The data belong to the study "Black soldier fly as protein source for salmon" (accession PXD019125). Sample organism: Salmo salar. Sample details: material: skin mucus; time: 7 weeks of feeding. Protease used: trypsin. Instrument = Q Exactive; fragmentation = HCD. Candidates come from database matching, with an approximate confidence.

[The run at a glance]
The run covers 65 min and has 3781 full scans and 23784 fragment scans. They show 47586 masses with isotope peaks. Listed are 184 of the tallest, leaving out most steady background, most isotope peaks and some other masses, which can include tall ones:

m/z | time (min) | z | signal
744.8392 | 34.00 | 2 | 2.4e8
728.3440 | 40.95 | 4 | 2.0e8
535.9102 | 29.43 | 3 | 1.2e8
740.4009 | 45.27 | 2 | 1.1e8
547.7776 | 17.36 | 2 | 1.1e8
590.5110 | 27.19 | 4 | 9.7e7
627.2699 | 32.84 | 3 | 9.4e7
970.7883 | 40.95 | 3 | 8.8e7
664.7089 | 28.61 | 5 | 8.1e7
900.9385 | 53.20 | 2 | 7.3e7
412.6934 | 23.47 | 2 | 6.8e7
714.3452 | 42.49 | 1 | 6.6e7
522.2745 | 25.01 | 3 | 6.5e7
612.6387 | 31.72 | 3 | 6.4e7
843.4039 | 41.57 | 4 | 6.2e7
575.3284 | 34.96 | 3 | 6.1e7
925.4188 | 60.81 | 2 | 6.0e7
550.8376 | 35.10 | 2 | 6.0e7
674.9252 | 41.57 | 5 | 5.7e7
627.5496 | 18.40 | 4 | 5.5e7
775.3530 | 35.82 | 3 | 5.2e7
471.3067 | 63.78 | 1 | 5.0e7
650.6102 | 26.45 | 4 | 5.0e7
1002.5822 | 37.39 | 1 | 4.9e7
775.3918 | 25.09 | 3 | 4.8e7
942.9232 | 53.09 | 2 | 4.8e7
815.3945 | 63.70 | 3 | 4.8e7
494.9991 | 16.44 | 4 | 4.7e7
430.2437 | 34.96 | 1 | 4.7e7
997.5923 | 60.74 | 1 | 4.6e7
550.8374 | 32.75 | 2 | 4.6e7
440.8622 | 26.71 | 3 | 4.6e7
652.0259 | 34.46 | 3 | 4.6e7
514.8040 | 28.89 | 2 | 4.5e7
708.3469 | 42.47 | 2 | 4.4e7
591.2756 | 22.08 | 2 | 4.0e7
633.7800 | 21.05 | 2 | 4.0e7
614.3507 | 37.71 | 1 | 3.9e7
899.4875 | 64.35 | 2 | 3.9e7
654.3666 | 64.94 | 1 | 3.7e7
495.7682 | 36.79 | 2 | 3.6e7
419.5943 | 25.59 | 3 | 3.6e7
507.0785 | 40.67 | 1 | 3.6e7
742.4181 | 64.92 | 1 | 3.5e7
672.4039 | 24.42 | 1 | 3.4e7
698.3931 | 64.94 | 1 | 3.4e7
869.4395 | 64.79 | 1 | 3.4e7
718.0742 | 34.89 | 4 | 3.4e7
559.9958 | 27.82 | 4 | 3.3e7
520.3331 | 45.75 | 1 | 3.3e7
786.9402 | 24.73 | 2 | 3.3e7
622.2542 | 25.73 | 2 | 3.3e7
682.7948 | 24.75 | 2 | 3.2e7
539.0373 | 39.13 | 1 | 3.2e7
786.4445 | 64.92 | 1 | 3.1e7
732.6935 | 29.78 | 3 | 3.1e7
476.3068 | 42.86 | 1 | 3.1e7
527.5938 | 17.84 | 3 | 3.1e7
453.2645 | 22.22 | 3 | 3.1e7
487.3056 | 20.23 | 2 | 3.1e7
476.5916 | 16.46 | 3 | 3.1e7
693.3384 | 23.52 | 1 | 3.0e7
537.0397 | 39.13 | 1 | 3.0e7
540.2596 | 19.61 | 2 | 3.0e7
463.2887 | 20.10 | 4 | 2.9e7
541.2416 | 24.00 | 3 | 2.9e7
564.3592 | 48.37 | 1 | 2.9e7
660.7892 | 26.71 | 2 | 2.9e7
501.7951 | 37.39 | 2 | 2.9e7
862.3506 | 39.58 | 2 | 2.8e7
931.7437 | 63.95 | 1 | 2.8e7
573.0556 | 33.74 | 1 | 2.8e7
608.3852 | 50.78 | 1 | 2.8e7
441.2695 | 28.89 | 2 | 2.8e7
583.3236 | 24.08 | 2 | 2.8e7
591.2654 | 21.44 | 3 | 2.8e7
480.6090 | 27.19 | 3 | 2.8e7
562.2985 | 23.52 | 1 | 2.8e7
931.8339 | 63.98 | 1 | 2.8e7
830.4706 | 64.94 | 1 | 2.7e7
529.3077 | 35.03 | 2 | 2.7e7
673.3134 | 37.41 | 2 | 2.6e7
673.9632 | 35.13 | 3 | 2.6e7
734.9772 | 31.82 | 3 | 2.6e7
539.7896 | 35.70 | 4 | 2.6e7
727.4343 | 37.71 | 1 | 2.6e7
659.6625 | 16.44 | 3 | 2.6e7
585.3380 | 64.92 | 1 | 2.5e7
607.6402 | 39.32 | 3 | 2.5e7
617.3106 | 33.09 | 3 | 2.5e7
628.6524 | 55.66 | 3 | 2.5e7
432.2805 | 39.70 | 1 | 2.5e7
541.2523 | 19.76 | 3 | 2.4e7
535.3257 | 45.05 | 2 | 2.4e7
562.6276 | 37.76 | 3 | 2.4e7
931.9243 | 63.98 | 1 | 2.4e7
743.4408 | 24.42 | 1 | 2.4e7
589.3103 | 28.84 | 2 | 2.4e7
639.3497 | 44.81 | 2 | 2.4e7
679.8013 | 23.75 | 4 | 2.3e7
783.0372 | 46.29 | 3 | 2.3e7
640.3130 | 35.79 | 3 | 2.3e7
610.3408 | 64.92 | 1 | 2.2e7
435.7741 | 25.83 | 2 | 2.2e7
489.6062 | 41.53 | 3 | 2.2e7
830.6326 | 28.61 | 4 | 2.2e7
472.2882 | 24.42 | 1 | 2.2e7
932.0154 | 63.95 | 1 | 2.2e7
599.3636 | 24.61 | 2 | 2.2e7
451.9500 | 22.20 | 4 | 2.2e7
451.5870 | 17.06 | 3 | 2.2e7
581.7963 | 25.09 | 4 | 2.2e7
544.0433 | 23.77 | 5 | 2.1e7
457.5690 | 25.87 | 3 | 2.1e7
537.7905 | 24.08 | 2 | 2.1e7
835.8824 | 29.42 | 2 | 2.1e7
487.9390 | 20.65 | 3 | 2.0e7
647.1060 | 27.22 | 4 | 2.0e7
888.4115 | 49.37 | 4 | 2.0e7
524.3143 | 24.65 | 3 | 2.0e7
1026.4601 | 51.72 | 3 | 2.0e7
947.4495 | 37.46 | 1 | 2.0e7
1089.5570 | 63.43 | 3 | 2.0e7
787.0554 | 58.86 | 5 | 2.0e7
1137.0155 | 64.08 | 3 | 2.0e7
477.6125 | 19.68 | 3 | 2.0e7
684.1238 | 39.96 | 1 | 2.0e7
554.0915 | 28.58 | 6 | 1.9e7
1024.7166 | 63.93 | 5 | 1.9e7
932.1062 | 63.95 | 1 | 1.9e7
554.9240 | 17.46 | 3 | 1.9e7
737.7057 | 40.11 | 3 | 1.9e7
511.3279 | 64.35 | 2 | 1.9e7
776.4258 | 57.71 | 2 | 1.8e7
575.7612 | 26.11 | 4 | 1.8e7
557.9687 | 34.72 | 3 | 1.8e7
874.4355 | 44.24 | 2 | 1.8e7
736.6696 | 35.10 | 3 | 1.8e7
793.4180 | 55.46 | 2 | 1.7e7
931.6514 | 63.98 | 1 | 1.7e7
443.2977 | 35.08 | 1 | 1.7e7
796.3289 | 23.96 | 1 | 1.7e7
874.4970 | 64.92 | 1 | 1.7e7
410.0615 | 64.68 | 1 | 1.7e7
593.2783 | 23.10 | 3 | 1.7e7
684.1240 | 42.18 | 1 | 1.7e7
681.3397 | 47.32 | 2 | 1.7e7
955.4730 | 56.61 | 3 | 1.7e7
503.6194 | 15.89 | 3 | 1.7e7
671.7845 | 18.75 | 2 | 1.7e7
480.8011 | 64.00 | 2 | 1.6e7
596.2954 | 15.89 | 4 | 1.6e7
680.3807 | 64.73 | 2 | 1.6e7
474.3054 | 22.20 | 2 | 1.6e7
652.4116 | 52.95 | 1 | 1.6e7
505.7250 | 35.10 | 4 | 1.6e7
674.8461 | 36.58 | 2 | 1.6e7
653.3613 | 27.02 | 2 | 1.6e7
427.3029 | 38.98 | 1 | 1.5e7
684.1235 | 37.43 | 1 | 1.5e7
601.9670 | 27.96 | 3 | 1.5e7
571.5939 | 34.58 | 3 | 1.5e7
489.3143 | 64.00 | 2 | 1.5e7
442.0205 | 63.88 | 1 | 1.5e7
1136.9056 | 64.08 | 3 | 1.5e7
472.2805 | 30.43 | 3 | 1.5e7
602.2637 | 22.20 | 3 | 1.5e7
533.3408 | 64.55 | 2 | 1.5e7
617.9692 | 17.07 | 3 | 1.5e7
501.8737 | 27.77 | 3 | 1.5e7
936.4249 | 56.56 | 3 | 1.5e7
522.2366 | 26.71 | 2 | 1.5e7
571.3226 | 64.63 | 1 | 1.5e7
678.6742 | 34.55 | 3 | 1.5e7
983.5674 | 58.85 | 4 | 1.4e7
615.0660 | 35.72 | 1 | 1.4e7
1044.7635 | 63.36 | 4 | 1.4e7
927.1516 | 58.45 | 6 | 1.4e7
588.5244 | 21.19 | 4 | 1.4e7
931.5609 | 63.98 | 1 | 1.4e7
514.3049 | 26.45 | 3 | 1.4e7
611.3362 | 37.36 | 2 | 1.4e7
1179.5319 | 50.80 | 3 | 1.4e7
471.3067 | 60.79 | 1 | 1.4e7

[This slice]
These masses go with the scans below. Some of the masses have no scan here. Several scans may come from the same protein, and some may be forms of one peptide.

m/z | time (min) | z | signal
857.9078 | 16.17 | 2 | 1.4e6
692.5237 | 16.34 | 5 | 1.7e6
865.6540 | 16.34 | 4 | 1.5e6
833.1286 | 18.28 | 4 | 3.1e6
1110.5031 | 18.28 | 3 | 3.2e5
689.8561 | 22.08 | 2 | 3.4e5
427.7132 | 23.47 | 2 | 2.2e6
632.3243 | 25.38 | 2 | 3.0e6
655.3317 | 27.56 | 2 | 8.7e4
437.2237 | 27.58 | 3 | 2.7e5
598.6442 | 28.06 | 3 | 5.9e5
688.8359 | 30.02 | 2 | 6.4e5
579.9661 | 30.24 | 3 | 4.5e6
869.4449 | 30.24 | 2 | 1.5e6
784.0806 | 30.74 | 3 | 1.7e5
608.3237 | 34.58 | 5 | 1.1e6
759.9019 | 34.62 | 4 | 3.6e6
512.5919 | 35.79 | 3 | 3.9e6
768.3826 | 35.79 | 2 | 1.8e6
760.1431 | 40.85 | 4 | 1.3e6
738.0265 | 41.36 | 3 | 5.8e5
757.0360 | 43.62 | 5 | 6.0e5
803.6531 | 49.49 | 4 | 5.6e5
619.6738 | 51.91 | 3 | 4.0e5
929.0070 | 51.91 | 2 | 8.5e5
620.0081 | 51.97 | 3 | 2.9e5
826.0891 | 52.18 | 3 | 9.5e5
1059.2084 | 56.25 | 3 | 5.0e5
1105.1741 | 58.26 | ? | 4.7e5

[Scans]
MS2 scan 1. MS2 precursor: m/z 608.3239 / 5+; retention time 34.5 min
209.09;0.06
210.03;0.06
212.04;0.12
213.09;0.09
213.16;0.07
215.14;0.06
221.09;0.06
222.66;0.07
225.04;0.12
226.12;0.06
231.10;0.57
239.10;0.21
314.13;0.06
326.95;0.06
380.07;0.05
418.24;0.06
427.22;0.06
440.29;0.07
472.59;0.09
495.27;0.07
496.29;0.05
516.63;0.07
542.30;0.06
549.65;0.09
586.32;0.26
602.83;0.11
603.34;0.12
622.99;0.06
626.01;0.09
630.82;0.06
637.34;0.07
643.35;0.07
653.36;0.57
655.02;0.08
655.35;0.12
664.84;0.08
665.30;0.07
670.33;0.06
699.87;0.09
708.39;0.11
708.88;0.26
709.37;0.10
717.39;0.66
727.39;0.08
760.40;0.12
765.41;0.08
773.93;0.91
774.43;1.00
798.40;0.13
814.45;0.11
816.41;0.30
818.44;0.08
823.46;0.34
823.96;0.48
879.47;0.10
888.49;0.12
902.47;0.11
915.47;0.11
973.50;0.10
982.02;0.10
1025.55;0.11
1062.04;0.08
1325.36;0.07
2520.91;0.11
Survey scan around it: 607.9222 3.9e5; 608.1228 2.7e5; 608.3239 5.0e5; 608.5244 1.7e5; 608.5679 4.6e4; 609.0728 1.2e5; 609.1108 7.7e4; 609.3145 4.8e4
Explained peaks:
| m/z | ion |
|---|---|
| 222.66 | y3^2 +IRR |
| 495.27 | y8^2 |
| 602.83 | y10^2 +SK |
| 653.36 | y11^2 +T |
| 717.39 | y12^2 +Q |
| 773.93 | y13^2 +L |
| 823.46 | y14^2 +V |
| 626.01 | y16^3 +TE |
| 982.02 | y17^2 +S |
| 655.02 | y17^3 |
| 1025.55 | y18^2 +S |
| 231.10 | b2 +TE |
| 643.35 | y5-NH3 |
| 708.39 | y12-H2O^2 |
| 708.88 | y12-NH3^2 |
| 765.41 | y13-NH3^2 |
| 814.45 | y14-H2O^2 |
| 879.47 | y15-NH3^2 |
| 973.50 | y17-NH3^2 |
| 213.09 | b2-H2O |
| 314.13 | b3-H2O |
| 427.22 | b4-H2O |
| 213.16 | internal VL |
| 215.14 | internal TL |
| 603.34 | y10^2 isotope |
| 655.35 | y17^3 isotope |
| 774.43 | y13^2 isotope |
| 823.96 | y14^2 isotope |
Suggested sequence: TETLNQEVASSTEVLQTSKSEISEIRR isolated at M+2 (prob. 0.80); or TETLN[+0.9840]QEVASSTEVLQTSKSEISEIRR isolated at M+1 (prob. 0.05); or something else (prob. 0.15)
A deamidated peptide is hard to tell from a heavier isotope of the unmodified one.

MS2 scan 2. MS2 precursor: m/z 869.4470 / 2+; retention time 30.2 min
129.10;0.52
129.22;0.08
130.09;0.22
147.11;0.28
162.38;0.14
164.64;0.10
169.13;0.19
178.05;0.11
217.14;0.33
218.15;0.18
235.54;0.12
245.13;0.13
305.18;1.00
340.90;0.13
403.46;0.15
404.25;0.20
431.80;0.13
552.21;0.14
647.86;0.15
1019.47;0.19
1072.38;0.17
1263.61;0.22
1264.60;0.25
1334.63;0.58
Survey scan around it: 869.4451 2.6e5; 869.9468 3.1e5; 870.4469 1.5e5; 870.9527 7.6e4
Explained peaks:
| m/z | ion |
|---|---|
| 147.11 | y1 +K |
| 218.15 | y2 +A |
| 305.18 | y3 +S |
| 404.25 | y4 +V |
| 245.13 | b2 +IM |
| 1263.61 | b10 |
| 1334.63 | b11 +A |
| 129.10 | y1-H2O |
| 130.09 | y1-NH3 |
| 217.14 | a2 |
Suggested sequence: IMAEIREQYEAVSAK (prob. 0.90)

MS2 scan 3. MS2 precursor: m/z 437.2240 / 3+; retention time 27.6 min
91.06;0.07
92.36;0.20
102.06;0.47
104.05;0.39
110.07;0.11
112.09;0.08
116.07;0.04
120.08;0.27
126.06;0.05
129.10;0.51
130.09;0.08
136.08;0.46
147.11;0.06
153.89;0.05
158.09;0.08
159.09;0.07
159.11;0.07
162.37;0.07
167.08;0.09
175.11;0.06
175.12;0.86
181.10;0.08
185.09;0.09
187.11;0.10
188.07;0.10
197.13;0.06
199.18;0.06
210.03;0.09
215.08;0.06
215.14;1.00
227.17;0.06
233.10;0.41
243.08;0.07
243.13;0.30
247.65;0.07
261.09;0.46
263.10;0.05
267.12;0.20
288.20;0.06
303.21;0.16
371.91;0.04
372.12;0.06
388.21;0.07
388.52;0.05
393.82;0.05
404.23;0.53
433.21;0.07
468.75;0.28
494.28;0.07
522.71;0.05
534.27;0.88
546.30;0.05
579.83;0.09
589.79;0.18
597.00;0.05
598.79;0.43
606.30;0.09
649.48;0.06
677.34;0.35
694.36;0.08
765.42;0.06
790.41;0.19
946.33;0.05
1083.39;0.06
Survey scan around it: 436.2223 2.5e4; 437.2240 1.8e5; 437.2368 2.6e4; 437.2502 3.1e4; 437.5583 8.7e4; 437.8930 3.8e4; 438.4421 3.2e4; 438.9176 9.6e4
Explained peaks:
| m/z | ion |
|---|---|
| 175.12 | y1 +R |
| 494.28 | y3 +YR |
| 247.65 | y3^2 |
| 694.36 | y5 +AE |
| 404.23 | y6^2 +I |
| 468.75 | y7^2 +E |
| 534.27 | y8^2 +M |
| 598.79 | y9^2 +E |
| 243.13 | b2 +LE |
| 158.09 | y1-NH3 |
| 606.30 | y4-NH3 |
| 677.34 | y5-NH3 |
| 790.41 | y6-NH3 |
| 589.79 | y9-H2O^2 |
| 215.14 | a2 |
| 233.10 | internal EM-CO |
| 243.08 | internal EM-H2O |
| 261.09 | internal EM |
| 102.06 | imm(E) |
| 104.05 | imm(M) |
| 112.09 | imm(R-NH3) |
| 136.08 | imm(Y) |
Suggested sequence: LEMEIAEYRR (prob. 0.99)

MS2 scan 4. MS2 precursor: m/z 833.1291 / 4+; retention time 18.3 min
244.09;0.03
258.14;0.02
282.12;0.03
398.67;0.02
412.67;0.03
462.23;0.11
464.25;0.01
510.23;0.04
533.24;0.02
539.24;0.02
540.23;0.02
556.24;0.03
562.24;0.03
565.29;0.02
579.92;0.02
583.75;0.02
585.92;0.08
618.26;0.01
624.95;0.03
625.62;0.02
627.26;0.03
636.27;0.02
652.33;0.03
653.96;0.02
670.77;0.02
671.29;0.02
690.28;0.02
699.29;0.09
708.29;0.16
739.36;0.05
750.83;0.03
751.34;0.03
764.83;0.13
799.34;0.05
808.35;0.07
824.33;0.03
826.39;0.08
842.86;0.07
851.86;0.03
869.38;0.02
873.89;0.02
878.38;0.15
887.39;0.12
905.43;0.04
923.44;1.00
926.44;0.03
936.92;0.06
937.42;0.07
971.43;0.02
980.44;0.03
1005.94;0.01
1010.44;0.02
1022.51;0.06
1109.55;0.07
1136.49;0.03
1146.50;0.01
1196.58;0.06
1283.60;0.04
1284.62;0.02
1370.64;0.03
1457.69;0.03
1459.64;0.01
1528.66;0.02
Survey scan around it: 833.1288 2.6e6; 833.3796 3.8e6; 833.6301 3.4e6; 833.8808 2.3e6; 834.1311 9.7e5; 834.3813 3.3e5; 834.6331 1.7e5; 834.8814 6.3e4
Explained peaks:
| m/z | ion |
|---|---|
| 464.25 | y4 |
| 565.29 | y5 +T |
| 652.33 | y6 +S |
| 739.36 | y7 +S |
| 826.39 | y8 +S |
| 923.44 | y9 +P |
| 462.23 | y9^2 |
| 1022.51 | y10 +V |
| 1109.55 | y11 +S |
| 1196.58 | y12 +S |
| 1283.60 | y13 +S |
| 1370.64 | y14 +S |
| 1457.69 | y15 +S |
| 282.12 | b3 +SGH |
| 824.33 | b9 |
| 412.67 | b9^2 |
| 1010.44 | b11 +VS |
| 636.27 | b14^2 +SSS |
| 708.29 | b16^2 +SG |
| 1528.66 | b17 +L |
| 764.83 | b17^2 |
| 510.23 | b17^3 |
| 808.35 | b18^2 +S |
| 539.24 | b18^3 |
| 851.86 | b19^2 +S |
| 887.39 | b20^2 +A |
| 936.92 | b21^2 +V |
| 624.95 | b21^3 |
| 980.44 | b22^2 +S |
| 653.96 | b22^3 |
| 905.43 | y9-H2O |
| 540.23 | b12-H2O^2 |
| 583.75 | b13-H2O^2 |
| 627.26 | b14-H2O^2 |
| 670.77 | b15-H2O^2 |
| 699.29 | b16-H2O^2 |
| 799.34 | b18-H2O^2 |
| 842.86 | b19-H2O^2 |
| 878.38 | b20-H2O^2 |
| 971.43 | b22-H2O^2 |
| 258.14 | internal SGL |
| 937.42 | b21^2 isotope |
Suggested sequence: SGHGSSSSHVSSSSSGLSSAVSSSSSVPSSSTSTTR (prob. 0.99)

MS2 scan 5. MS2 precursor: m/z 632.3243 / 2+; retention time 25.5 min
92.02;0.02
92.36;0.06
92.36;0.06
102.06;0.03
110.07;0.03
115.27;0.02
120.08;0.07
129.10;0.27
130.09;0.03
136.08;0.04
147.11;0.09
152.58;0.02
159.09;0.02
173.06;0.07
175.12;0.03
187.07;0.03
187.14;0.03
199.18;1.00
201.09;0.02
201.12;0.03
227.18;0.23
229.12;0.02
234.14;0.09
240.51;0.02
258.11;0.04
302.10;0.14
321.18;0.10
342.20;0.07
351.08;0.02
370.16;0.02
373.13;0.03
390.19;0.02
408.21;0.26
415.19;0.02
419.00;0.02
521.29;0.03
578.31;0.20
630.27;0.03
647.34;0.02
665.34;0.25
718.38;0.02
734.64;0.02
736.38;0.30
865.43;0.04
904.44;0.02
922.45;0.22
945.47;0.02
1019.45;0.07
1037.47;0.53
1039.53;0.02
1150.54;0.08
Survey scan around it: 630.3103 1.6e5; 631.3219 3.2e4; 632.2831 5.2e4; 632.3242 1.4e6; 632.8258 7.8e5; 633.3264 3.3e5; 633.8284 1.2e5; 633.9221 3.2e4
Explained peaks:
| m/z | ion |
|---|---|
| 147.11 | y1 +K |
| 234.14 | y2 +S |
| 321.18 | y3 +S |
| 408.21 | y4 +S |
| 521.29 | y5 +L |
| 578.31 | y6 +G |
| 665.34 | y7 +S |
| 736.38 | y8 +A |
| 865.43 | y9 +E |
| 922.45 | y10 +G |
| 1037.47 | y11 +D |
| 227.18 | b2 +LL |
| 342.20 | b3 +D |
| 129.10 | y1-H2O |
| 130.09 | y1-NH3 |
| 647.34 | y7-H2O |
| 718.38 | y8-H2O |
| 904.44 | y10-H2O |
| 1019.45 | y11-H2O |
| 199.18 | a2 |
| 173.06 | internal DG |
| 187.07 | internal GE |
| 201.09 | internal EA |
| 201.12 | internal LS |
| 229.12 | internal LD |
| 258.11 | internal GEA |
| 302.10 | internal DGE |
| 373.13 | internal DGEA |
| 102.06 | imm(E) |
Suggested sequence: LLDGEASGLSSSK (prob. 0.99)

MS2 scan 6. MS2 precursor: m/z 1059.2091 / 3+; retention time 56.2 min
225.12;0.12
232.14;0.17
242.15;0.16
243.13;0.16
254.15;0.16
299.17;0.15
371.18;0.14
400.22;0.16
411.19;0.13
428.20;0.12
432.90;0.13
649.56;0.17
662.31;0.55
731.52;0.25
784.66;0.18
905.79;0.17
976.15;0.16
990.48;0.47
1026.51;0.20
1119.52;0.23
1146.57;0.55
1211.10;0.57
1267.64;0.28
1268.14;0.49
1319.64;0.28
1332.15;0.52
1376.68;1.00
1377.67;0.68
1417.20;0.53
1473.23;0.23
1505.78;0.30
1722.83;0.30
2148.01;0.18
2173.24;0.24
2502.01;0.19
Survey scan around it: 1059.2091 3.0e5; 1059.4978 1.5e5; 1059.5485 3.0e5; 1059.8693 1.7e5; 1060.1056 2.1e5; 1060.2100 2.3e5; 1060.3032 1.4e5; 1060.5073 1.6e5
Explained peaks:
| m/z | ion |
|---|---|
| 232.14 | y2 +GR |
| 662.31 | y6 |
| 990.48 | y9 +NTL |
| 1119.52 | y10 +E |
| 1319.64 | y12 +SL |
| 1376.68 | y13 +G |
| 1722.83 | y16 +SMK |
| 1146.57 | y21^2 |
| 1211.10 | y22^2 +E |
| 1267.64 | y23^2 +I |
| 1332.15 | y24^2 +E |
| 1417.20 | y26^2 +GL |
| 400.22 | b4 |
| 225.12 | internal LE-H2O |
| 242.15 | internal LQ |
| 243.13 | internal LE |
| 299.17 | internal LQG |
| 1268.14 | y23^2 isotope |
Suggested sequence: TLQGLEIELQSQLSMKGSLENTLAETEGR (prob. 0.90)

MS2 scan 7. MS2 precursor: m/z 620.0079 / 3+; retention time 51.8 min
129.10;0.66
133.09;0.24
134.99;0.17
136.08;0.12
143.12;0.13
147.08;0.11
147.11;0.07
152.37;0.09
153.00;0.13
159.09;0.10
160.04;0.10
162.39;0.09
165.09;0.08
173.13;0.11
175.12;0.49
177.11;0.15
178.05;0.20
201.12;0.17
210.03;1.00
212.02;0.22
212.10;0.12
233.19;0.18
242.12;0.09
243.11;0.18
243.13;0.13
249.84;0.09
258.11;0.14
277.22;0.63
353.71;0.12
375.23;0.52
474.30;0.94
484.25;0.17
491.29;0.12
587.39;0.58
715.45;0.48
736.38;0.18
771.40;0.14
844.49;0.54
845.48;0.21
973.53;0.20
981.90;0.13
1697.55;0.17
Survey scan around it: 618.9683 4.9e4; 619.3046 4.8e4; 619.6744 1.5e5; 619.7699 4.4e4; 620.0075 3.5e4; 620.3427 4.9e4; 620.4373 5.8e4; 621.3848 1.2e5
Explained peaks:
| m/z | ion |
|---|---|
| 175.12 | y1 +R |
| 375.23 | y3 +SL |
| 474.30 | y4 +V |
| 587.39 | y5 +L |
| 715.45 | y6 +Q |
| 844.49 | y7 +E |
| 973.53 | y8 +E |
| 484.25 | b4 |
| 771.40 | b7 +VTS |
Suggested sequence: LQNQVTSLEEQLVSLR isolated at M+1 (prob. 0.99)

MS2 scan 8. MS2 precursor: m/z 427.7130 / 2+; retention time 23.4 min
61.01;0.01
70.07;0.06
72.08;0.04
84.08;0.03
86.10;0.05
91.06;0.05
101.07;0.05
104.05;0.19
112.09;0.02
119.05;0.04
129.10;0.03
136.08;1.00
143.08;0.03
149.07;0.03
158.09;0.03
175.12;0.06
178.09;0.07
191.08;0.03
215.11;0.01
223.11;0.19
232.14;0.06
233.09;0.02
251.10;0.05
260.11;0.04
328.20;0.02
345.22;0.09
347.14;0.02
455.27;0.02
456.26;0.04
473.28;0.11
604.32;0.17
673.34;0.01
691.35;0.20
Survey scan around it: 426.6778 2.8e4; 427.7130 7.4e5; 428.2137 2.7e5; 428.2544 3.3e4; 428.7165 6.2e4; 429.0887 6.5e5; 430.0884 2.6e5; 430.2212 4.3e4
Explained peaks:
| m/z | ion |
|---|---|
| 175.12 | y1 +R |
| 232.14 | y2 +G |
| 345.22 | y3 +L |
| 473.28 | y4 +Q |
| 604.32 | y5 +M |
| 691.35 | y6 +S |
| 251.10 | b2 +YS |
| 158.09 | y1-NH3 |
| 215.11 | y2-NH3 |
| 328.20 | y3-NH3 |
| 455.27 | y4-H2O |
| 456.26 | y4-NH3 |
| 233.09 | b2-H2O |
| 223.11 | a2 |
| 260.11 | internal MQ |
| 347.14 | internal SMQ |
| 86.10 | imm(L/I) |
| 101.07 | imm(Q) |
| 104.05 | imm(M) |
| 112.09 | imm(R-NH3) |
| 136.08 | imm(Y) |
Suggested sequence: YSMQLGR (prob. 0.99)

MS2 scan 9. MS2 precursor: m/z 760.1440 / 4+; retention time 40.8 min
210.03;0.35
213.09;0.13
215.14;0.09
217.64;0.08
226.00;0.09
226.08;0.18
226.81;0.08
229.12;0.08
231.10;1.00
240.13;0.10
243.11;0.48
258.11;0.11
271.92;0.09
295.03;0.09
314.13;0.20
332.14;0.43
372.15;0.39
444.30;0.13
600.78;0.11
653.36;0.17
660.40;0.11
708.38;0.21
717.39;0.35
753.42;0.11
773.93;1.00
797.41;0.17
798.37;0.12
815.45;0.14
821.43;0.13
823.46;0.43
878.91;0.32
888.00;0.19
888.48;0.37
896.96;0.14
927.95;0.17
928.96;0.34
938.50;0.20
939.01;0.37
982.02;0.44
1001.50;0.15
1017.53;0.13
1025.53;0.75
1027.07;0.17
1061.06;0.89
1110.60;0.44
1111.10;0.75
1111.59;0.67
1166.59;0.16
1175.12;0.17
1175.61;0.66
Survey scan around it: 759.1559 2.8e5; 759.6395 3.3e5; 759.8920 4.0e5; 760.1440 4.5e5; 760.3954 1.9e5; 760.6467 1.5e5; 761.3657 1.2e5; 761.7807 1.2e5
Explained peaks:
| m/z | ion |
|---|---|
| 444.30 | y3 +IRR |
| 653.36 | y11^2 |
| 717.39 | y12^2 +Q |
| 773.93 | y13^2 +L |
| 823.46 | y14^2 +V |
| 888.00 | y15^2 +E |
| 938.50 | y16^2 +T |
| 982.02 | y17^2 +S |
| 1025.53 | y18^2 +S |
| 1061.06 | y19^2 +A |
| 1110.60 | y20^2 +V |
| 1175.12 | y21^2 +E |
| 231.10 | b2 +TE |
| 332.14 | b3 +T |
| 708.38 | y12-H2O^2 |
| 1166.59 | y21-NH3^2 |
| 213.09 | b2-H2O |
| 314.13 | b3-H2O |
| 798.37 | b7-H2O |
| 215.14 | internal TL |
| 229.12 | internal EV |
| 243.11 | internal NQ |
| 258.11 | internal QE |
| 372.15 | internal NQE |
| 939.01 | y16^2 isotope |
| 1111.10 | y20^2 isotope |
| 1175.61 | y21^2 isotope |
Suggested sequence: TETLNQEVASSTEVLQTSKSEISEIRR isolated at M+2 (prob. 0.98)

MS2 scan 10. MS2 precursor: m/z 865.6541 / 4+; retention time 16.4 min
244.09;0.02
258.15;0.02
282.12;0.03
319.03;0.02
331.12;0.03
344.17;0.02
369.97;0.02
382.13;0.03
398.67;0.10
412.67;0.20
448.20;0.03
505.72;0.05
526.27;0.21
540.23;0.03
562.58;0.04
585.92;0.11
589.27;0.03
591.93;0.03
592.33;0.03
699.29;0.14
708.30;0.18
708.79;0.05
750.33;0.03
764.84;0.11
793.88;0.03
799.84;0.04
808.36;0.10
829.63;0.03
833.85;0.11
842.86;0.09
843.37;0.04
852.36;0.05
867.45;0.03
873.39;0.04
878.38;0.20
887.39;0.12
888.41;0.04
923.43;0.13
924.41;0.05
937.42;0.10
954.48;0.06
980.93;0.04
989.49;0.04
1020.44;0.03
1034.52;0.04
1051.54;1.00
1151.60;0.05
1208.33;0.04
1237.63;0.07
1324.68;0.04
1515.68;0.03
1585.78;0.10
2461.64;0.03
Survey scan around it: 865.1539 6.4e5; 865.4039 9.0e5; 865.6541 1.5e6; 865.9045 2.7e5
Explained peaks:
| m/z | ion |
|---|---|
| 592.33 | y5 |
| 867.45 | y8 +SST |
| 954.48 | y9 +S |
| 1051.54 | y10 +P |
| 526.27 | y10^2 |
| 1237.63 | y12 +SV |
| 1324.68 | y13 +S |
| 1585.78 | y16 +SSS |
| 282.12 | b3 +SGH |
| 412.67 | b9^2 |
| 505.72 | b11^2 +VS |
| 708.30 | b16^2 |
| 764.84 | b17^2 +L |
| 808.36 | b18^2 +S |
| 887.39 | b20^2 +SA |
| 591.93 | b20^3 |
| 1034.52 | y10-NH3 |
| 540.23 | b12-H2O^2 |
| 699.29 | b16-H2O^2 |
| 842.86 | b19-H2O^2 |
| 878.38 | b20-H2O^2 |
| 258.15 | internal SGL |
Suggested sequence: SGHGSSSSHVSSSSSGLSSAVSSSSSVPSSSTSTTRK isolated at M+2 (prob. 0.90)

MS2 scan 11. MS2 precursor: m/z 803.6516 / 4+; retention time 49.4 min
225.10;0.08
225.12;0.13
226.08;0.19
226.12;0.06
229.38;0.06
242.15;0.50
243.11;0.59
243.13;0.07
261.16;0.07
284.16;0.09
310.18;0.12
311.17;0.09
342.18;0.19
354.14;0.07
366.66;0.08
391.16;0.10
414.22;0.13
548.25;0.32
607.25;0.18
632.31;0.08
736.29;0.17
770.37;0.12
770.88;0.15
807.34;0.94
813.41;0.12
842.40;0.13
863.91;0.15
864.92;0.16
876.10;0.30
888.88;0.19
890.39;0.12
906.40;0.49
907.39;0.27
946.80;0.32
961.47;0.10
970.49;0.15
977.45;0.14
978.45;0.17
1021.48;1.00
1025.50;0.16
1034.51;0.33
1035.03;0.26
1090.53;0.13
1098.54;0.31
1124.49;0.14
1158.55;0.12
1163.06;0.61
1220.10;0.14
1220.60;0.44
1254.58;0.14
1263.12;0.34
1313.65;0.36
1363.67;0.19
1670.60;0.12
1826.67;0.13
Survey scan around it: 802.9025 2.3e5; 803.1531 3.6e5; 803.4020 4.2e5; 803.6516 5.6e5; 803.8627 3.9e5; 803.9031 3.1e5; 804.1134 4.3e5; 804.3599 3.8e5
Explained peaks:
| m/z | ion |
|---|---|
| 310.18 | y2 +YK |
| 863.91 | y14^2 |
| 1098.54 | y18^2 |
| 1163.06 | y19^2 +E |
| 813.41 | y20^3 +L |
| 1263.12 | y21^2 +S |
| 842.40 | y21^3 |
| 1313.65 | y22^2 +T |
| 876.10 | y22^3 |
| 242.15 | b2 +LQ |
| 961.47 | y16-NH3^2 |
| 1025.50 | y17-NH3^2 |
| 225.12 | b2-NH3 |
| 1254.58 | b11-NH3 |
| 1220.60 | b21-H2O^2 |
Suggested sequence: LQDQVTSLEEQLVSLRSDMERQGQEYK isolated at M+2 (prob. 0.90)

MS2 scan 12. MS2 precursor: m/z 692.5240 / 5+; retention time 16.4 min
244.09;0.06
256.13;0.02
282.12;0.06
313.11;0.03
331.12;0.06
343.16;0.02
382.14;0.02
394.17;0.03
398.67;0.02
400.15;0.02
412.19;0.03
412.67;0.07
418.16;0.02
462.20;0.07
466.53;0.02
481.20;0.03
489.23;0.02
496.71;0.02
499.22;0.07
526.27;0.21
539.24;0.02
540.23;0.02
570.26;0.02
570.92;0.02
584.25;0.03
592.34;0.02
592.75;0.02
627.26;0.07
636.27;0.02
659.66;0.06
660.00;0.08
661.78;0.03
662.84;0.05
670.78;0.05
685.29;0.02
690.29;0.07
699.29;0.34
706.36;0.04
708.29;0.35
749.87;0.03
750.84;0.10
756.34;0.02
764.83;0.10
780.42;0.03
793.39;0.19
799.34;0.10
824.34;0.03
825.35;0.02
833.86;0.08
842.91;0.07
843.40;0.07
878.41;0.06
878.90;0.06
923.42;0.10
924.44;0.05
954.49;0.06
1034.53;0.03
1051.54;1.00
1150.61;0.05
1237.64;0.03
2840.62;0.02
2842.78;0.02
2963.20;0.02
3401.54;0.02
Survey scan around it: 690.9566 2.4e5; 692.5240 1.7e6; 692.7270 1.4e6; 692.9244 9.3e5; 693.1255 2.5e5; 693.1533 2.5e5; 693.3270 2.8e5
Explained peaks:
| m/z | ion |
|---|---|
| 592.34 | y5 |
| 780.42 | y7 +ST |
| 954.49 | y9 +SS |
| 1051.54 | y10 +P |
| 526.27 | y10^2 |
| 1150.61 | y11 +V |
| 1237.64 | y12 +S |
| 662.84 | y13^2 +S |
| 706.36 | y14^2 +S |
| 749.87 | y15^2 +S |
| 793.39 | y16^2 +S |
| 282.12 | b3 +SGH |
| 824.34 | b9 |
| 412.67 | b9^2 |
| 462.20 | b10^2 +V |
| 592.75 | b13^2 +SSS |
| 636.27 | b14^2 +S |
| 708.29 | b16^2 +SG |
| 764.83 | b17^2 +L |
| 539.24 | b18^3 +S |
| 496.71 | b11-H2O^2 |
| 540.23 | b12-H2O^2 |
| 627.26 | b14-H2O^2 |
| 670.78 | b15-H2O^2 |
| 699.29 | b16-H2O^2 |
| 799.34 | b18-H2O^2 |
Suggested sequence: SGHGSSSSHVSSSSSGLSSAVSSSSSVPSSSTSTTRK isolated at M+1 (prob. 0.99)

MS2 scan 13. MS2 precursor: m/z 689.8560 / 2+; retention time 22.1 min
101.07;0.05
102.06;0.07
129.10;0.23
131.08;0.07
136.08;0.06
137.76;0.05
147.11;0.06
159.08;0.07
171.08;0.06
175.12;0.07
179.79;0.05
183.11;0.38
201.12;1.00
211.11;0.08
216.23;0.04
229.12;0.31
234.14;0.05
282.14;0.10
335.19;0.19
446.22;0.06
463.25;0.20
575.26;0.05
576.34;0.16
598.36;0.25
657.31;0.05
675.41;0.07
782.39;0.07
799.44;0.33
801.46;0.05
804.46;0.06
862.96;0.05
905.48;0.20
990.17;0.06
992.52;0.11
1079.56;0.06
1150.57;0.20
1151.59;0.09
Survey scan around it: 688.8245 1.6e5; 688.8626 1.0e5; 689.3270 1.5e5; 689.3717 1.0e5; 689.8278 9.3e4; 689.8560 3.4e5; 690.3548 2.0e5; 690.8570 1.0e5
Explained peaks:
| m/z | ion |
|---|---|
| 147.11 | y1 +K |
| 234.14 | y2 +S |
| 335.19 | y3 +T |
| 463.25 | y4 +Q |
| 576.34 | y5 +L |
| 675.41 | y6 +V |
| 804.46 | y7 +E |
| 905.48 | y8 +T |
| 992.52 | y9 +S |
| 1079.56 | y10 +S |
| 229.12 | b2 +EV |
| 575.26 | b6 |
| 129.10 | y1-H2O |
| 446.22 | y4-NH3 |
| 211.11 | b2-H2O |
| 282.14 | b3-H2O |
| 102.06 | a1 |
| 201.12 | a2 |
| 131.08 | internal AS-CO |
| 159.08 | internal AS |
| 101.07 | imm(Q) |
Suggested sequence: EVASSTEVLQTSK (prob. 0.99)

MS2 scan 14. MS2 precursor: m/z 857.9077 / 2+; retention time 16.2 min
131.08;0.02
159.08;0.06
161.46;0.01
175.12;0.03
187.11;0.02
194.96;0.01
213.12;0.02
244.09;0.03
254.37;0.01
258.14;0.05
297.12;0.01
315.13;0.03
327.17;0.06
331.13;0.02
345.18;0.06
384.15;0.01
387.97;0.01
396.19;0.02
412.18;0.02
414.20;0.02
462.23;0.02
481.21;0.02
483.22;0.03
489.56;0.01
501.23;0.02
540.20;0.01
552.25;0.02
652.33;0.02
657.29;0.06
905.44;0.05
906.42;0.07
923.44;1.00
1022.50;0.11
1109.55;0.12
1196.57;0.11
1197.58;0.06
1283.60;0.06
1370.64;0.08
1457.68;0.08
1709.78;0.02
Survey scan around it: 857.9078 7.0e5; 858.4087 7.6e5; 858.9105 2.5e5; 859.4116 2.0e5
Compared with scan 4, this peptide measures about 1614.69 Da lighter. Recurring here: scan 4's y9, y9^2, y10, y11, y12, y13, y14 and y15.
Explained peaks:
| m/z | ion |
|---|---|
| 175.12 | y1 +R |
| 652.33 | y6 |
| 923.44 | y9 +PSS |
| 462.23 | y9^2 |
| 1022.50 | y10 +V |
| 1109.55 | y11 +S |
| 1196.57 | y12 +S |
| 1283.60 | y13 +S |
| 1370.64 | y14 +S |
| 1457.68 | y15 +S |
| 159.08 | b2 +SA |
| 258.14 | b3 +V |
| 345.18 | b4 +S |
| 905.44 | y9-H2O |
| 906.42 | y9-NH3 |
| 327.17 | b4-H2O |
| 414.20 | b5-H2O |
| 501.23 | b6-H2O |
| 131.08 | a2 |
| 187.11 | internal VS |
Suggested sequence: SAVSSSSSVPSSSTSTTR (prob. 0.99)

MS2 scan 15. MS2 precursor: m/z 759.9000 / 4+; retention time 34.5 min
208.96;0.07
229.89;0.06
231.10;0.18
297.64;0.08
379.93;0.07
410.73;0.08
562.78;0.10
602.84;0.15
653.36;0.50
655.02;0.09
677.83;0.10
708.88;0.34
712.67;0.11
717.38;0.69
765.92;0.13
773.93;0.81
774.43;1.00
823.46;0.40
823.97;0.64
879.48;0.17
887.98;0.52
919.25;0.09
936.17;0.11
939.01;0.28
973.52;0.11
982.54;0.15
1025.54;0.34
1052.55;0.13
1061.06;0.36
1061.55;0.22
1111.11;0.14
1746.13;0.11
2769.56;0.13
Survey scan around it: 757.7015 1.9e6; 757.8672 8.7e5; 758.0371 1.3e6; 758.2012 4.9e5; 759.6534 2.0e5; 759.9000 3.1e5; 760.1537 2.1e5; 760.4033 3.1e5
Explained peaks:
| m/z | ion |
|---|---|
| 602.84 | y10^2 |
| 653.36 | y11^2 +T |
| 717.38 | y12^2 +Q |
| 773.93 | y13^2 +L |
| 823.46 | y14^2 +V |
| 887.98 | y15^2 +E |
| 655.02 | y17^3 +ST |
| 1025.54 | y18^2 +S |
| 1061.06 | y19^2 +A |
| 231.10 | b2 +TE |
| 708.88 | y12-NH3^2 |
| 879.48 | y15-NH3^2 |
| 973.52 | y17-NH3^2 |
| 1052.55 | y19-NH3^2 |
| 774.43 | y13^2 isotope |
| 823.97 | y14^2 isotope |
Suggested sequence: TETLNQEVASSTEVLQTSKSEISEIRR isolated at M+1 (prob. 0.85); or TETLN[+0.9840]QEVASSTEVLQTSKSEISEIRR (prob. 0.05)
A deamidated peptide is hard to tell from a heavier isotope of the unmodified one.

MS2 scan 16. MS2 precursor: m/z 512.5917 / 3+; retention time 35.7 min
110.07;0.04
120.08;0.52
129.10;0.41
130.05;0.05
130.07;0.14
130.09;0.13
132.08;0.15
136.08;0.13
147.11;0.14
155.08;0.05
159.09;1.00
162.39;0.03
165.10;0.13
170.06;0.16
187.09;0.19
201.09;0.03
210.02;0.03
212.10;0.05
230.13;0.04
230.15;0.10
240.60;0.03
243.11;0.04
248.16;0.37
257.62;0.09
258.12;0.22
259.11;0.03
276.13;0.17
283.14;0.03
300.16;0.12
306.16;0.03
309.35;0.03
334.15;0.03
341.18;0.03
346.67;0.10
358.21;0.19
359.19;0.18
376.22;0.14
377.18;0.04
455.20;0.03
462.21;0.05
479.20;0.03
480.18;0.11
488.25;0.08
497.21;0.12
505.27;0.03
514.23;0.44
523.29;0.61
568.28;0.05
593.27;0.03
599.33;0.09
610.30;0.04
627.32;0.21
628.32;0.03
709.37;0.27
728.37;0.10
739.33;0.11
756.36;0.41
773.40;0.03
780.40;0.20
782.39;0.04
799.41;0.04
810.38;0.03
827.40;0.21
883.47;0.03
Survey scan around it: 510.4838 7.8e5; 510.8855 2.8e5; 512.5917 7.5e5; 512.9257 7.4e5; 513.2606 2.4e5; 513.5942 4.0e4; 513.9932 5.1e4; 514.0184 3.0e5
Explained peaks:
| m/z | ion |
|---|---|
| 147.11 | y1 +K |
| 248.16 | y2 +T |
| 376.22 | y3 +Q |
| 523.29 | y4 +F |
| 709.37 | y5 +W |
| 780.40 | y6 +A |
| 243.11 | b2 +NQ |
| 514.23 | b4 +RD |
| 257.62 | b4^2 |
| 627.32 | b5 +L |
| 756.36 | b6 +E |
| 827.40 | b7 +A |
| 129.10 | y1-H2O |
| 130.09 | y1-NH3 |
| 230.15 | y2-H2O |
| 358.21 | y3-H2O |
| 359.19 | y3-NH3 |
| 505.27 | y4-H2O |
| 346.67 | y5-NH3^2 |
| 497.21 | b4-NH3 |
| 610.30 | b5-NH3 |
| 739.33 | b6-NH3 |
| 810.38 | b7-NH3 |
| 599.33 | a5 |
| 728.37 | a6 |
| 799.41 | a7 |
| 201.09 | internal EA |
| 230.13 | internal AW-CO |
| 258.12 | internal AW |
| 276.13 | internal FQ |
| 306.16 | internal WF-CO |
| 334.15 | internal WF |
| 377.18 | internal FQT |
| 462.21 | internal WFQ |
| 120.08 | imm(F) |
| 159.09 | imm(W) |
Suggested sequence: NQRDLEAWFQTK (prob. 0.99)

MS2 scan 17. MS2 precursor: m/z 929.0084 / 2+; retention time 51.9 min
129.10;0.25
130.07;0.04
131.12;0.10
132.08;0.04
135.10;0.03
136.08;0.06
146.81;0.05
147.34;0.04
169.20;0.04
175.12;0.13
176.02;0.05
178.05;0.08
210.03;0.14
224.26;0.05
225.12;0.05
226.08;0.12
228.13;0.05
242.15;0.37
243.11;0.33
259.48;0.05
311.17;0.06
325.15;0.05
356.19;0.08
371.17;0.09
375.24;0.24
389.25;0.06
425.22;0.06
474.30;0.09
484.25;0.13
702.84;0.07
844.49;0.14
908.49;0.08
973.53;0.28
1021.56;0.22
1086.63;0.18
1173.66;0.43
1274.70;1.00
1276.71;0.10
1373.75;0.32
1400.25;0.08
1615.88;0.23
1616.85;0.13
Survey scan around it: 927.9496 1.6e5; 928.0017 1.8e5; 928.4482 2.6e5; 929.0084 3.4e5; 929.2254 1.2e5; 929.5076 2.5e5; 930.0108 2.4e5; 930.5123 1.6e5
Explained peaks:
| m/z | ion |
|---|---|
| 175.12 | y1 +R |
| 375.24 | y3 +SL |
| 474.30 | y4 +V |
| 844.49 | y7 +EQL |
| 973.53 | y8 +E |
| 1086.63 | y9 +L |
| 1173.66 | y10 +S |
| 1274.70 | y11 +T |
| 1373.75 | y12 +V |
| 1615.88 | y14 +NQ |
| 242.15 | b2 +LQ |
| 356.19 | b3 +N |
| 484.25 | b4 +Q |
| 225.12 | b2-NH3 |
| 228.13 | internal QV |
| 243.11 | internal QN |
| 371.17 | internal QNQ |
Suggested sequence: LQNQVTSLEEQLVSLR (prob. 0.99)

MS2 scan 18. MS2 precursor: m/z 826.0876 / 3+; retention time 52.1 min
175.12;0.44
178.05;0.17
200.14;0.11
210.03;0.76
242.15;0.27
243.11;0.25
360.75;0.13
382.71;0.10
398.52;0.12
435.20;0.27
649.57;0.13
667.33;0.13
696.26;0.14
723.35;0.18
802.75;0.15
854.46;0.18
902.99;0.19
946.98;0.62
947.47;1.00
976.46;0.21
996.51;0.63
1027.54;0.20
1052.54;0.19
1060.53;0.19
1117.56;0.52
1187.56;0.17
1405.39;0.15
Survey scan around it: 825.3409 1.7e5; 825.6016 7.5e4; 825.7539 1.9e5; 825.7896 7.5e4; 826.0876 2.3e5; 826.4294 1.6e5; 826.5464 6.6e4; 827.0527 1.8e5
Explained peaks:
| m/z | ion |
|---|---|
| 175.12 | y1 +R |
| 435.20 | y3 +ME |
| 946.98 | y16^2 |
| 996.51 | y17^2 +V |
| 1060.53 | y18^2 +Q |
| 1117.56 | y19^2 +N |
| 242.15 | b2 +LQ |
| 723.35 | y12-NH3^2 |
| 243.11 | internal QN |
| 947.47 | y16^2 isotope |
Suggested sequence: LQNQVTSLEEQLVSLRSDMER isolated at M+1 (prob. 0.85); or something else (prob. 0.15)

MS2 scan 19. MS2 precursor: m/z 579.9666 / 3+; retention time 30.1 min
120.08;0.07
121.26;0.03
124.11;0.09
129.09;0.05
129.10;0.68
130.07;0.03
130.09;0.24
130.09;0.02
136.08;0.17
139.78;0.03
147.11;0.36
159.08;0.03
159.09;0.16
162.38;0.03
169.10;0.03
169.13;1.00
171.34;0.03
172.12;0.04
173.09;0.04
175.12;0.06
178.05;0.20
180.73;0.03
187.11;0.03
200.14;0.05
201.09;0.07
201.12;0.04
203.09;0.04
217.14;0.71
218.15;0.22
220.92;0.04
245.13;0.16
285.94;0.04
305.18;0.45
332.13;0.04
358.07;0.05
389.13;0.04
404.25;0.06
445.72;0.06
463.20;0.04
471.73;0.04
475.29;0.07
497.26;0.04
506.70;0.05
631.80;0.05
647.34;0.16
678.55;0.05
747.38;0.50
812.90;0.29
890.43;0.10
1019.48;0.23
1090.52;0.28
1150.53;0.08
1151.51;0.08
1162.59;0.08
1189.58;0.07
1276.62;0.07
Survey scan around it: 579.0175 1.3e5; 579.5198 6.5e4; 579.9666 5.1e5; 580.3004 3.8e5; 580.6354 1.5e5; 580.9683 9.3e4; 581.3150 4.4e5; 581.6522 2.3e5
The same neutral mass as scan 2, in a different charge state and at about the same time. Shared peaks include scan 2's b2, y1, y2, y3 and y4.
Explained peaks:
| m/z | ion |
|---|---|
| 147.11 | y1 +K |
| 218.15 | y2 +A |
| 305.18 | y3 +S |
| 404.25 | y4 +V |
| 475.29 | y5 +A |
| 647.34 | y11^2 |
| 747.38 | y13^2 +AE |
| 812.90 | y14^2 +M |
| 245.13 | b2 +IM |
| 129.10 | y1-H2O |
| 130.09 | y1-NH3 |
| 200.14 | y2-H2O |
| 201.12 | y2-NH3 |
| 1162.59 | y10-H2O |
| 217.14 | a2 |
| 159.08 | internal SA |
| 169.10 | internal VS-H2O |
| 173.09 | internal AE-CO |
| 187.11 | internal VS |
| 201.09 | internal AE |
| 203.09 | internal MA |
| 332.13 | internal MAE |
| 136.08 | imm(Y) |
Suggested sequence: IMAEIREQYEAVSAK (prob. 0.99)

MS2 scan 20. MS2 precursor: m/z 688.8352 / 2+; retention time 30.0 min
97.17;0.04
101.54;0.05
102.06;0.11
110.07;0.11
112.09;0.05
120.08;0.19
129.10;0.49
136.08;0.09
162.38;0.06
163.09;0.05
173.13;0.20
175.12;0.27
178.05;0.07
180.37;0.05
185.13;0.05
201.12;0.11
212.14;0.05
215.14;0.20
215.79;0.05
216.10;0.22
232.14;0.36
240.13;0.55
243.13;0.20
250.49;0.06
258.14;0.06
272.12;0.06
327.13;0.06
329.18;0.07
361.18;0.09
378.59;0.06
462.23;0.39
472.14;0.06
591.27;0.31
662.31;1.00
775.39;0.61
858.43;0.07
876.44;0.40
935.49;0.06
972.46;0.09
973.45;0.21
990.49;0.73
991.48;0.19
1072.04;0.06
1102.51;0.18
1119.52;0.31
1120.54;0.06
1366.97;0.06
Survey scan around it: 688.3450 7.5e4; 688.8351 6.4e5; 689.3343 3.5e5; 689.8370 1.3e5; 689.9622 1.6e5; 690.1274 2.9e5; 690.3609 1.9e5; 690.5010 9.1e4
Relative to scan 6, this peptide measures about 1798.95 Da lighter. The peaks in common include scan 6's y2, y6, y9 and y10.
Explained peaks:
| m/z | ion |
|---|---|
| 175.12 | y1 +R |
| 232.14 | y2 +G |
| 361.18 | y3 +E |
| 462.23 | y4 +T |
| 591.27 | y5 +E |
| 662.31 | y6 +A |
| 775.39 | y7 +L |
| 876.44 | y8 +T |
| 990.49 | y9 +N |
| 1119.52 | y10 +E |
| 258.14 | b3 +GSL |
| 858.43 | y8-H2O |
| 972.46 | y9-H2O |
| 973.45 | y9-NH3 |
| 1102.51 | y10-NH3 |
| 240.13 | b3-H2O |
| 173.13 | internal SL-CO |
| 201.12 | internal SL |
| 215.14 | internal TL |
| 216.10 | internal NT |
| 243.13 | internal LE |
| 329.18 | internal NTL |
| 102.06 | imm(E) |
| 112.09 | imm(R-NH3) |
Suggested sequence: GSLENTLAETEGR (prob. 0.99)

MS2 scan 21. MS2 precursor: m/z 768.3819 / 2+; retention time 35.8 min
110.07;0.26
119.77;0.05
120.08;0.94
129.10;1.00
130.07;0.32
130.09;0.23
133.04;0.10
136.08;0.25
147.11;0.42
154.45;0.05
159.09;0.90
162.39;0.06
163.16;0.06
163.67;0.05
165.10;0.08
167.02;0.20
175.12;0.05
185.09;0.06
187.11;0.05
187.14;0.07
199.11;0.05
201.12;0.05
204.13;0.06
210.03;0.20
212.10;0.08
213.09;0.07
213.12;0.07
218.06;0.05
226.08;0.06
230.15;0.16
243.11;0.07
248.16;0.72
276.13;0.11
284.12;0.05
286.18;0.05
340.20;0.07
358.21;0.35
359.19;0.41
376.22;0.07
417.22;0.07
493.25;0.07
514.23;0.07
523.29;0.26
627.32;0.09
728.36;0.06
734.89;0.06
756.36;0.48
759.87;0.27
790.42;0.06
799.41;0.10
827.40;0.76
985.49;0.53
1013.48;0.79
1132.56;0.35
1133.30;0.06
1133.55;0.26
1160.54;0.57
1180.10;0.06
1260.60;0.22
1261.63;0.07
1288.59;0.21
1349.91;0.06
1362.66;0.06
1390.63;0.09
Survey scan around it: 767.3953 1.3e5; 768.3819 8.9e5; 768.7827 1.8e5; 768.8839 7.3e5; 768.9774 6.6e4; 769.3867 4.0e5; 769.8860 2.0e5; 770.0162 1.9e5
Same neutral mass as scan 16, in a different charge state and at about the same time. Recurring here: that scan's b4, b5, b6, b7, y1, y2, y3 and y4.
Explained peaks:
| m/z | ion |
|---|---|
| 147.11 | y1 +K |
| 248.16 | y2 +T |
| 376.22 | y3 +Q |
| 523.29 | y4 +F |
| 243.11 | b2 +NQ |
| 514.23 | b4 +RD |
| 627.32 | b5 +L |
| 756.36 | b6 +E |
| 827.40 | b7 +A |
| 1013.48 | b8 +W |
| 1160.54 | b9 +F |
| 1288.59 | b10 +Q |
| 129.10 | y1-H2O |
| 130.09 | y1-NH3 |
| 230.15 | y2-H2O |
| 358.21 | y3-H2O |
| 359.19 | y3-NH3 |
| 226.08 | b2-NH3 |
| 728.36 | a6 |
| 799.41 | a7 |
| 985.49 | a8 |
| 759.87 | precursor-NH3^2 |
| 276.13 | internal FQ |
| 120.08 | imm(F) |
| 159.09 | imm(W) |
Suggested sequence: NQRDLEAWFQTK (prob. 0.99)

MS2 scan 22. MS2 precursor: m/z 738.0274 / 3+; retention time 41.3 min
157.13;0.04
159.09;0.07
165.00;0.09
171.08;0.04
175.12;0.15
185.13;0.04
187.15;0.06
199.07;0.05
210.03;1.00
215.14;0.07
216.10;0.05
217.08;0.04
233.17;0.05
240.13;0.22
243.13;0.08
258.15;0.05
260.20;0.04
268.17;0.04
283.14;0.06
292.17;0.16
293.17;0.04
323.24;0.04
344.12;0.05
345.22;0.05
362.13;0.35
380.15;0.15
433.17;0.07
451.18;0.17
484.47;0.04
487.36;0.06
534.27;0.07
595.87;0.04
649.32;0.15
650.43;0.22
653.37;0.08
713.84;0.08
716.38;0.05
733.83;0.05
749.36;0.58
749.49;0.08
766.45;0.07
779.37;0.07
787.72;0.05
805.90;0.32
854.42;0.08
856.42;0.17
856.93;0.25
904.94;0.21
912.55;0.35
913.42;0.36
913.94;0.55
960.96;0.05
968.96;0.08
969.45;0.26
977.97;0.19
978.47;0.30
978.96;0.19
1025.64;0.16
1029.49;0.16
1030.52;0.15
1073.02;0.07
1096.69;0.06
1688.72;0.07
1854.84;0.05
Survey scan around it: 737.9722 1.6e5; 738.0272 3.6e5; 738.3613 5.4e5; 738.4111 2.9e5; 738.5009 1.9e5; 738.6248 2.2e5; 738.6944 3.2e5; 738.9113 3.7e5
Explained peaks:
| m/z | ion |
|---|---|
| 175.12 | y1 +R |
| 345.22 | y3 +LG |
| 854.42 | y7 |
| 534.27 | y9^2 +GR |
| 649.32 | y11^2 +TE |
| 713.84 | y12^2 +E |
| 749.36 | y13^2 +A |
| 805.90 | y14^2 +L |
| 856.42 | y15^2 +T |
| 977.97 | y17^2 +EN |
| 258.15 | b3 +GSL |
| 904.94 | y16-NH3^2 |
| 968.96 | y17-H2O^2 |
| 969.45 | y17-NH3^2 |
| 240.13 | b3-H2O |
| 856.93 | y15^2 isotope |
| 978.47 | y17^2 isotope |
Suggested sequence: GSLENTLAETEGRYSMQLGR (prob. 0.99)

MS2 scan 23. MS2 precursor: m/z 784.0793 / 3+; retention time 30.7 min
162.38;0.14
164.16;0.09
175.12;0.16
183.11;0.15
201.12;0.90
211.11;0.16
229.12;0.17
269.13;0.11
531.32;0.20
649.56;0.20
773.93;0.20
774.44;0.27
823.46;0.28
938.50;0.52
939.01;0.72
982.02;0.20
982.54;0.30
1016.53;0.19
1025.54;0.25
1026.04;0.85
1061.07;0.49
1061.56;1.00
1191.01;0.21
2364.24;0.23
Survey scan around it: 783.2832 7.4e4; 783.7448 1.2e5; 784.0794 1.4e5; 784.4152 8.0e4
Explained peaks:
| m/z | ion |
|---|---|
| 175.12 | y1 +R |
| 773.93 | y13^2 |
| 823.46 | y14^2 +V |
| 938.50 | y16^2 +TE |
| 982.02 | y17^2 +S |
| 1025.54 | y18^2 +S |
| 1061.07 | y19^2 +A |
| 229.12 | b2 +EV |
| 1016.53 | y18-H2O^2 |
| 211.11 | b2-H2O |
| 201.12 | a2 |
| 774.44 | y13^2 isotope |
| 939.01 | y16^2 isotope |
| 1026.04 | y18^2 isotope |
Suggested sequence: EVASSTEVLQTSKSEISEIRR isolated at M+1 (prob. 0.90)

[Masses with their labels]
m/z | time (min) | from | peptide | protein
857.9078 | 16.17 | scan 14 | SAVSSSSSVPSSSTSTTR | Keratin, type I cytoskeletal 13 (A0A1S3L7Q7) (or a close relative)
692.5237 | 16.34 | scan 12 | SGHGSSSSHVSSSSSGLSSAVSSSSSVPSSSTSTTRK isolated at M+1 | Keratin, type I cytoskeletal 13 (A0A1S3L7Q7) (or a close relative)
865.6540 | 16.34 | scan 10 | SGHGSSSSHVSSSSSGLSSAVSSSSSVPSSSTSTTRK isolated at M+2 | Keratin, type I cytoskeletal 13 (A0A1S3L7Q7) (or a close relative)
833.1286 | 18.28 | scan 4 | SGHGSSSSHVSSSSSGLSSAVSSSSSVPSSSTSTTR | Keratin, type I cytoskeletal 13 (A0A1S3L7Q7) (or a close relative)
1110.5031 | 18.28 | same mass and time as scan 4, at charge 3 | SGHGSSSSHVSSSSSGLSSAVSSSSSVPSSSTSTTR | Keratin, type I cytoskeletal 13 (A0A1S3L7Q7) (or a close relative)
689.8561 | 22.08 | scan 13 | EVASSTEVLQTSK | Keratin, type I cytoskeletal 13 (A0A1S3L7Q7) (or a close relative)
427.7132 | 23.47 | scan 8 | YSMQLGR | Keratin, type I cytoskeletal 13 (A0A1S3L7Q7) (or a close relative)
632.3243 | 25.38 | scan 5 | LLDGEASGLSSSK | Keratin, type I cytoskeletal 13 (A0A1S3L7Q7) (or a close relative)
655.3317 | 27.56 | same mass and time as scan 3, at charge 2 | LEMEIAEYRR | Keratin, type I cytoskeletal 13 (A0A1S3L7Q7) (or a close relative)
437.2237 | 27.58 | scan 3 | LEMEIAEYRR | Keratin, type I cytoskeletal 13 (A0A1S3L7Q7) (or a close relative)
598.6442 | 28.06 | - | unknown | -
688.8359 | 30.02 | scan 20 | GSLENTLAETEGR | Keratin, type I cytoskeletal 13 (A0A1S3L7Q7) (or a close relative)
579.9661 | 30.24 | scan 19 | IMAEIREQYEAVSAK | Keratin, type I cytoskeletal 13 (A0A1S3L7Q7) (or a close relative)
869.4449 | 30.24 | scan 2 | IMAEIREQYEAVSAK | Keratin, type I cytoskeletal 13 (A0A1S3L7Q7) (or a close relative)
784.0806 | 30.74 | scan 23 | EVASSTEVLQTSKSEISEIRR isolated at M+1 | Keratin, type I cytoskeletal 13 (A0A1S3L7Q7) (or a close relative)
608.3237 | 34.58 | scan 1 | TETLNQEVASSTEVLQTSKSEISEIRR isolated at M+2 (uncertain) | Keratin, type I cytoskeletal 13 (A0A1S3L7Q7) (or a close relative)
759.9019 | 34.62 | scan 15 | TETLNQEVASSTEVLQTSKSEISEIRR isolated at M+1 | Keratin, type I cytoskeletal 13 (A0A1S3L7Q7) (or a close relative)
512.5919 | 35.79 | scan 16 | NQRDLEAWFQTK | Keratin, type I cytoskeletal 13 (A0A1S3L7Q7) (or a close relative)
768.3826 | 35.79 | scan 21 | NQRDLEAWFQTK | Keratin, type I cytoskeletal 13 (A0A1S3L7Q7) (or a close relative)
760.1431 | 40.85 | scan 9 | TETLNQEVASSTEVLQTSKSEISEIRR isolated at M+2 | Keratin, type I cytoskeletal 13 (A0A1S3L7Q7) (or a close relative)
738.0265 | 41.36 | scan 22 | GSLENTLAETEGRYSMQLGR | Keratin, type I cytoskeletal 13 (A0A1S3L7Q7) (or a close relative)
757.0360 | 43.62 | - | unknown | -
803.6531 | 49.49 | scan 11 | LQDQVTSLEEQLVSLRSDMERQGQEYK isolated at M+2 | Keratin, type I cytoskeletal 13 (A0A1S3L7Q7) (or a close relative)
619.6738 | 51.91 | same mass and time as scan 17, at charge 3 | LQNQVTSLEEQLVSLR | Keratin, type I cytoskeletal 13 (A0A1S3L7Q7) (or a close relative)
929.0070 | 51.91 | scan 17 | LQNQVTSLEEQLVSLR | Keratin, type I cytoskeletal 13 (A0A1S3L7Q7) (or a close relative)
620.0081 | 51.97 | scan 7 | LQNQVTSLEEQLVSLR isolated at M+1 | Keratin, type I cytoskeletal 13 (A0A1S3L7Q7) (or a close relative)
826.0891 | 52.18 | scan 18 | LQNQVTSLEEQLVSLRSDMER isolated at M+1 | Keratin, type I cytoskeletal 13 (A0A1S3L7Q7) (or a close relative)
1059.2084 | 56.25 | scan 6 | TLQGLEIELQSQLSMKGSLENTLAETEGR | Keratin, type I cytoskeletal 13 (A0A1S3L7Q7) (or a close relative)
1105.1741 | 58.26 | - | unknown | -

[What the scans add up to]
- Scans 1, 2, 3, 4, 5, 6, 7, 8, 9, 10, 11, 12, 13, 14, 15, 16, 17, 18, 19, 20, 21, 22 and 23: 17 peptides of Keratin, type I cytoskeletal 13 (LOC106564961, A0A1S3L7Q7). These scans cover residues 288-404 and 413-472 of its 495 residues. 1 of the peptides could also come from a close relative.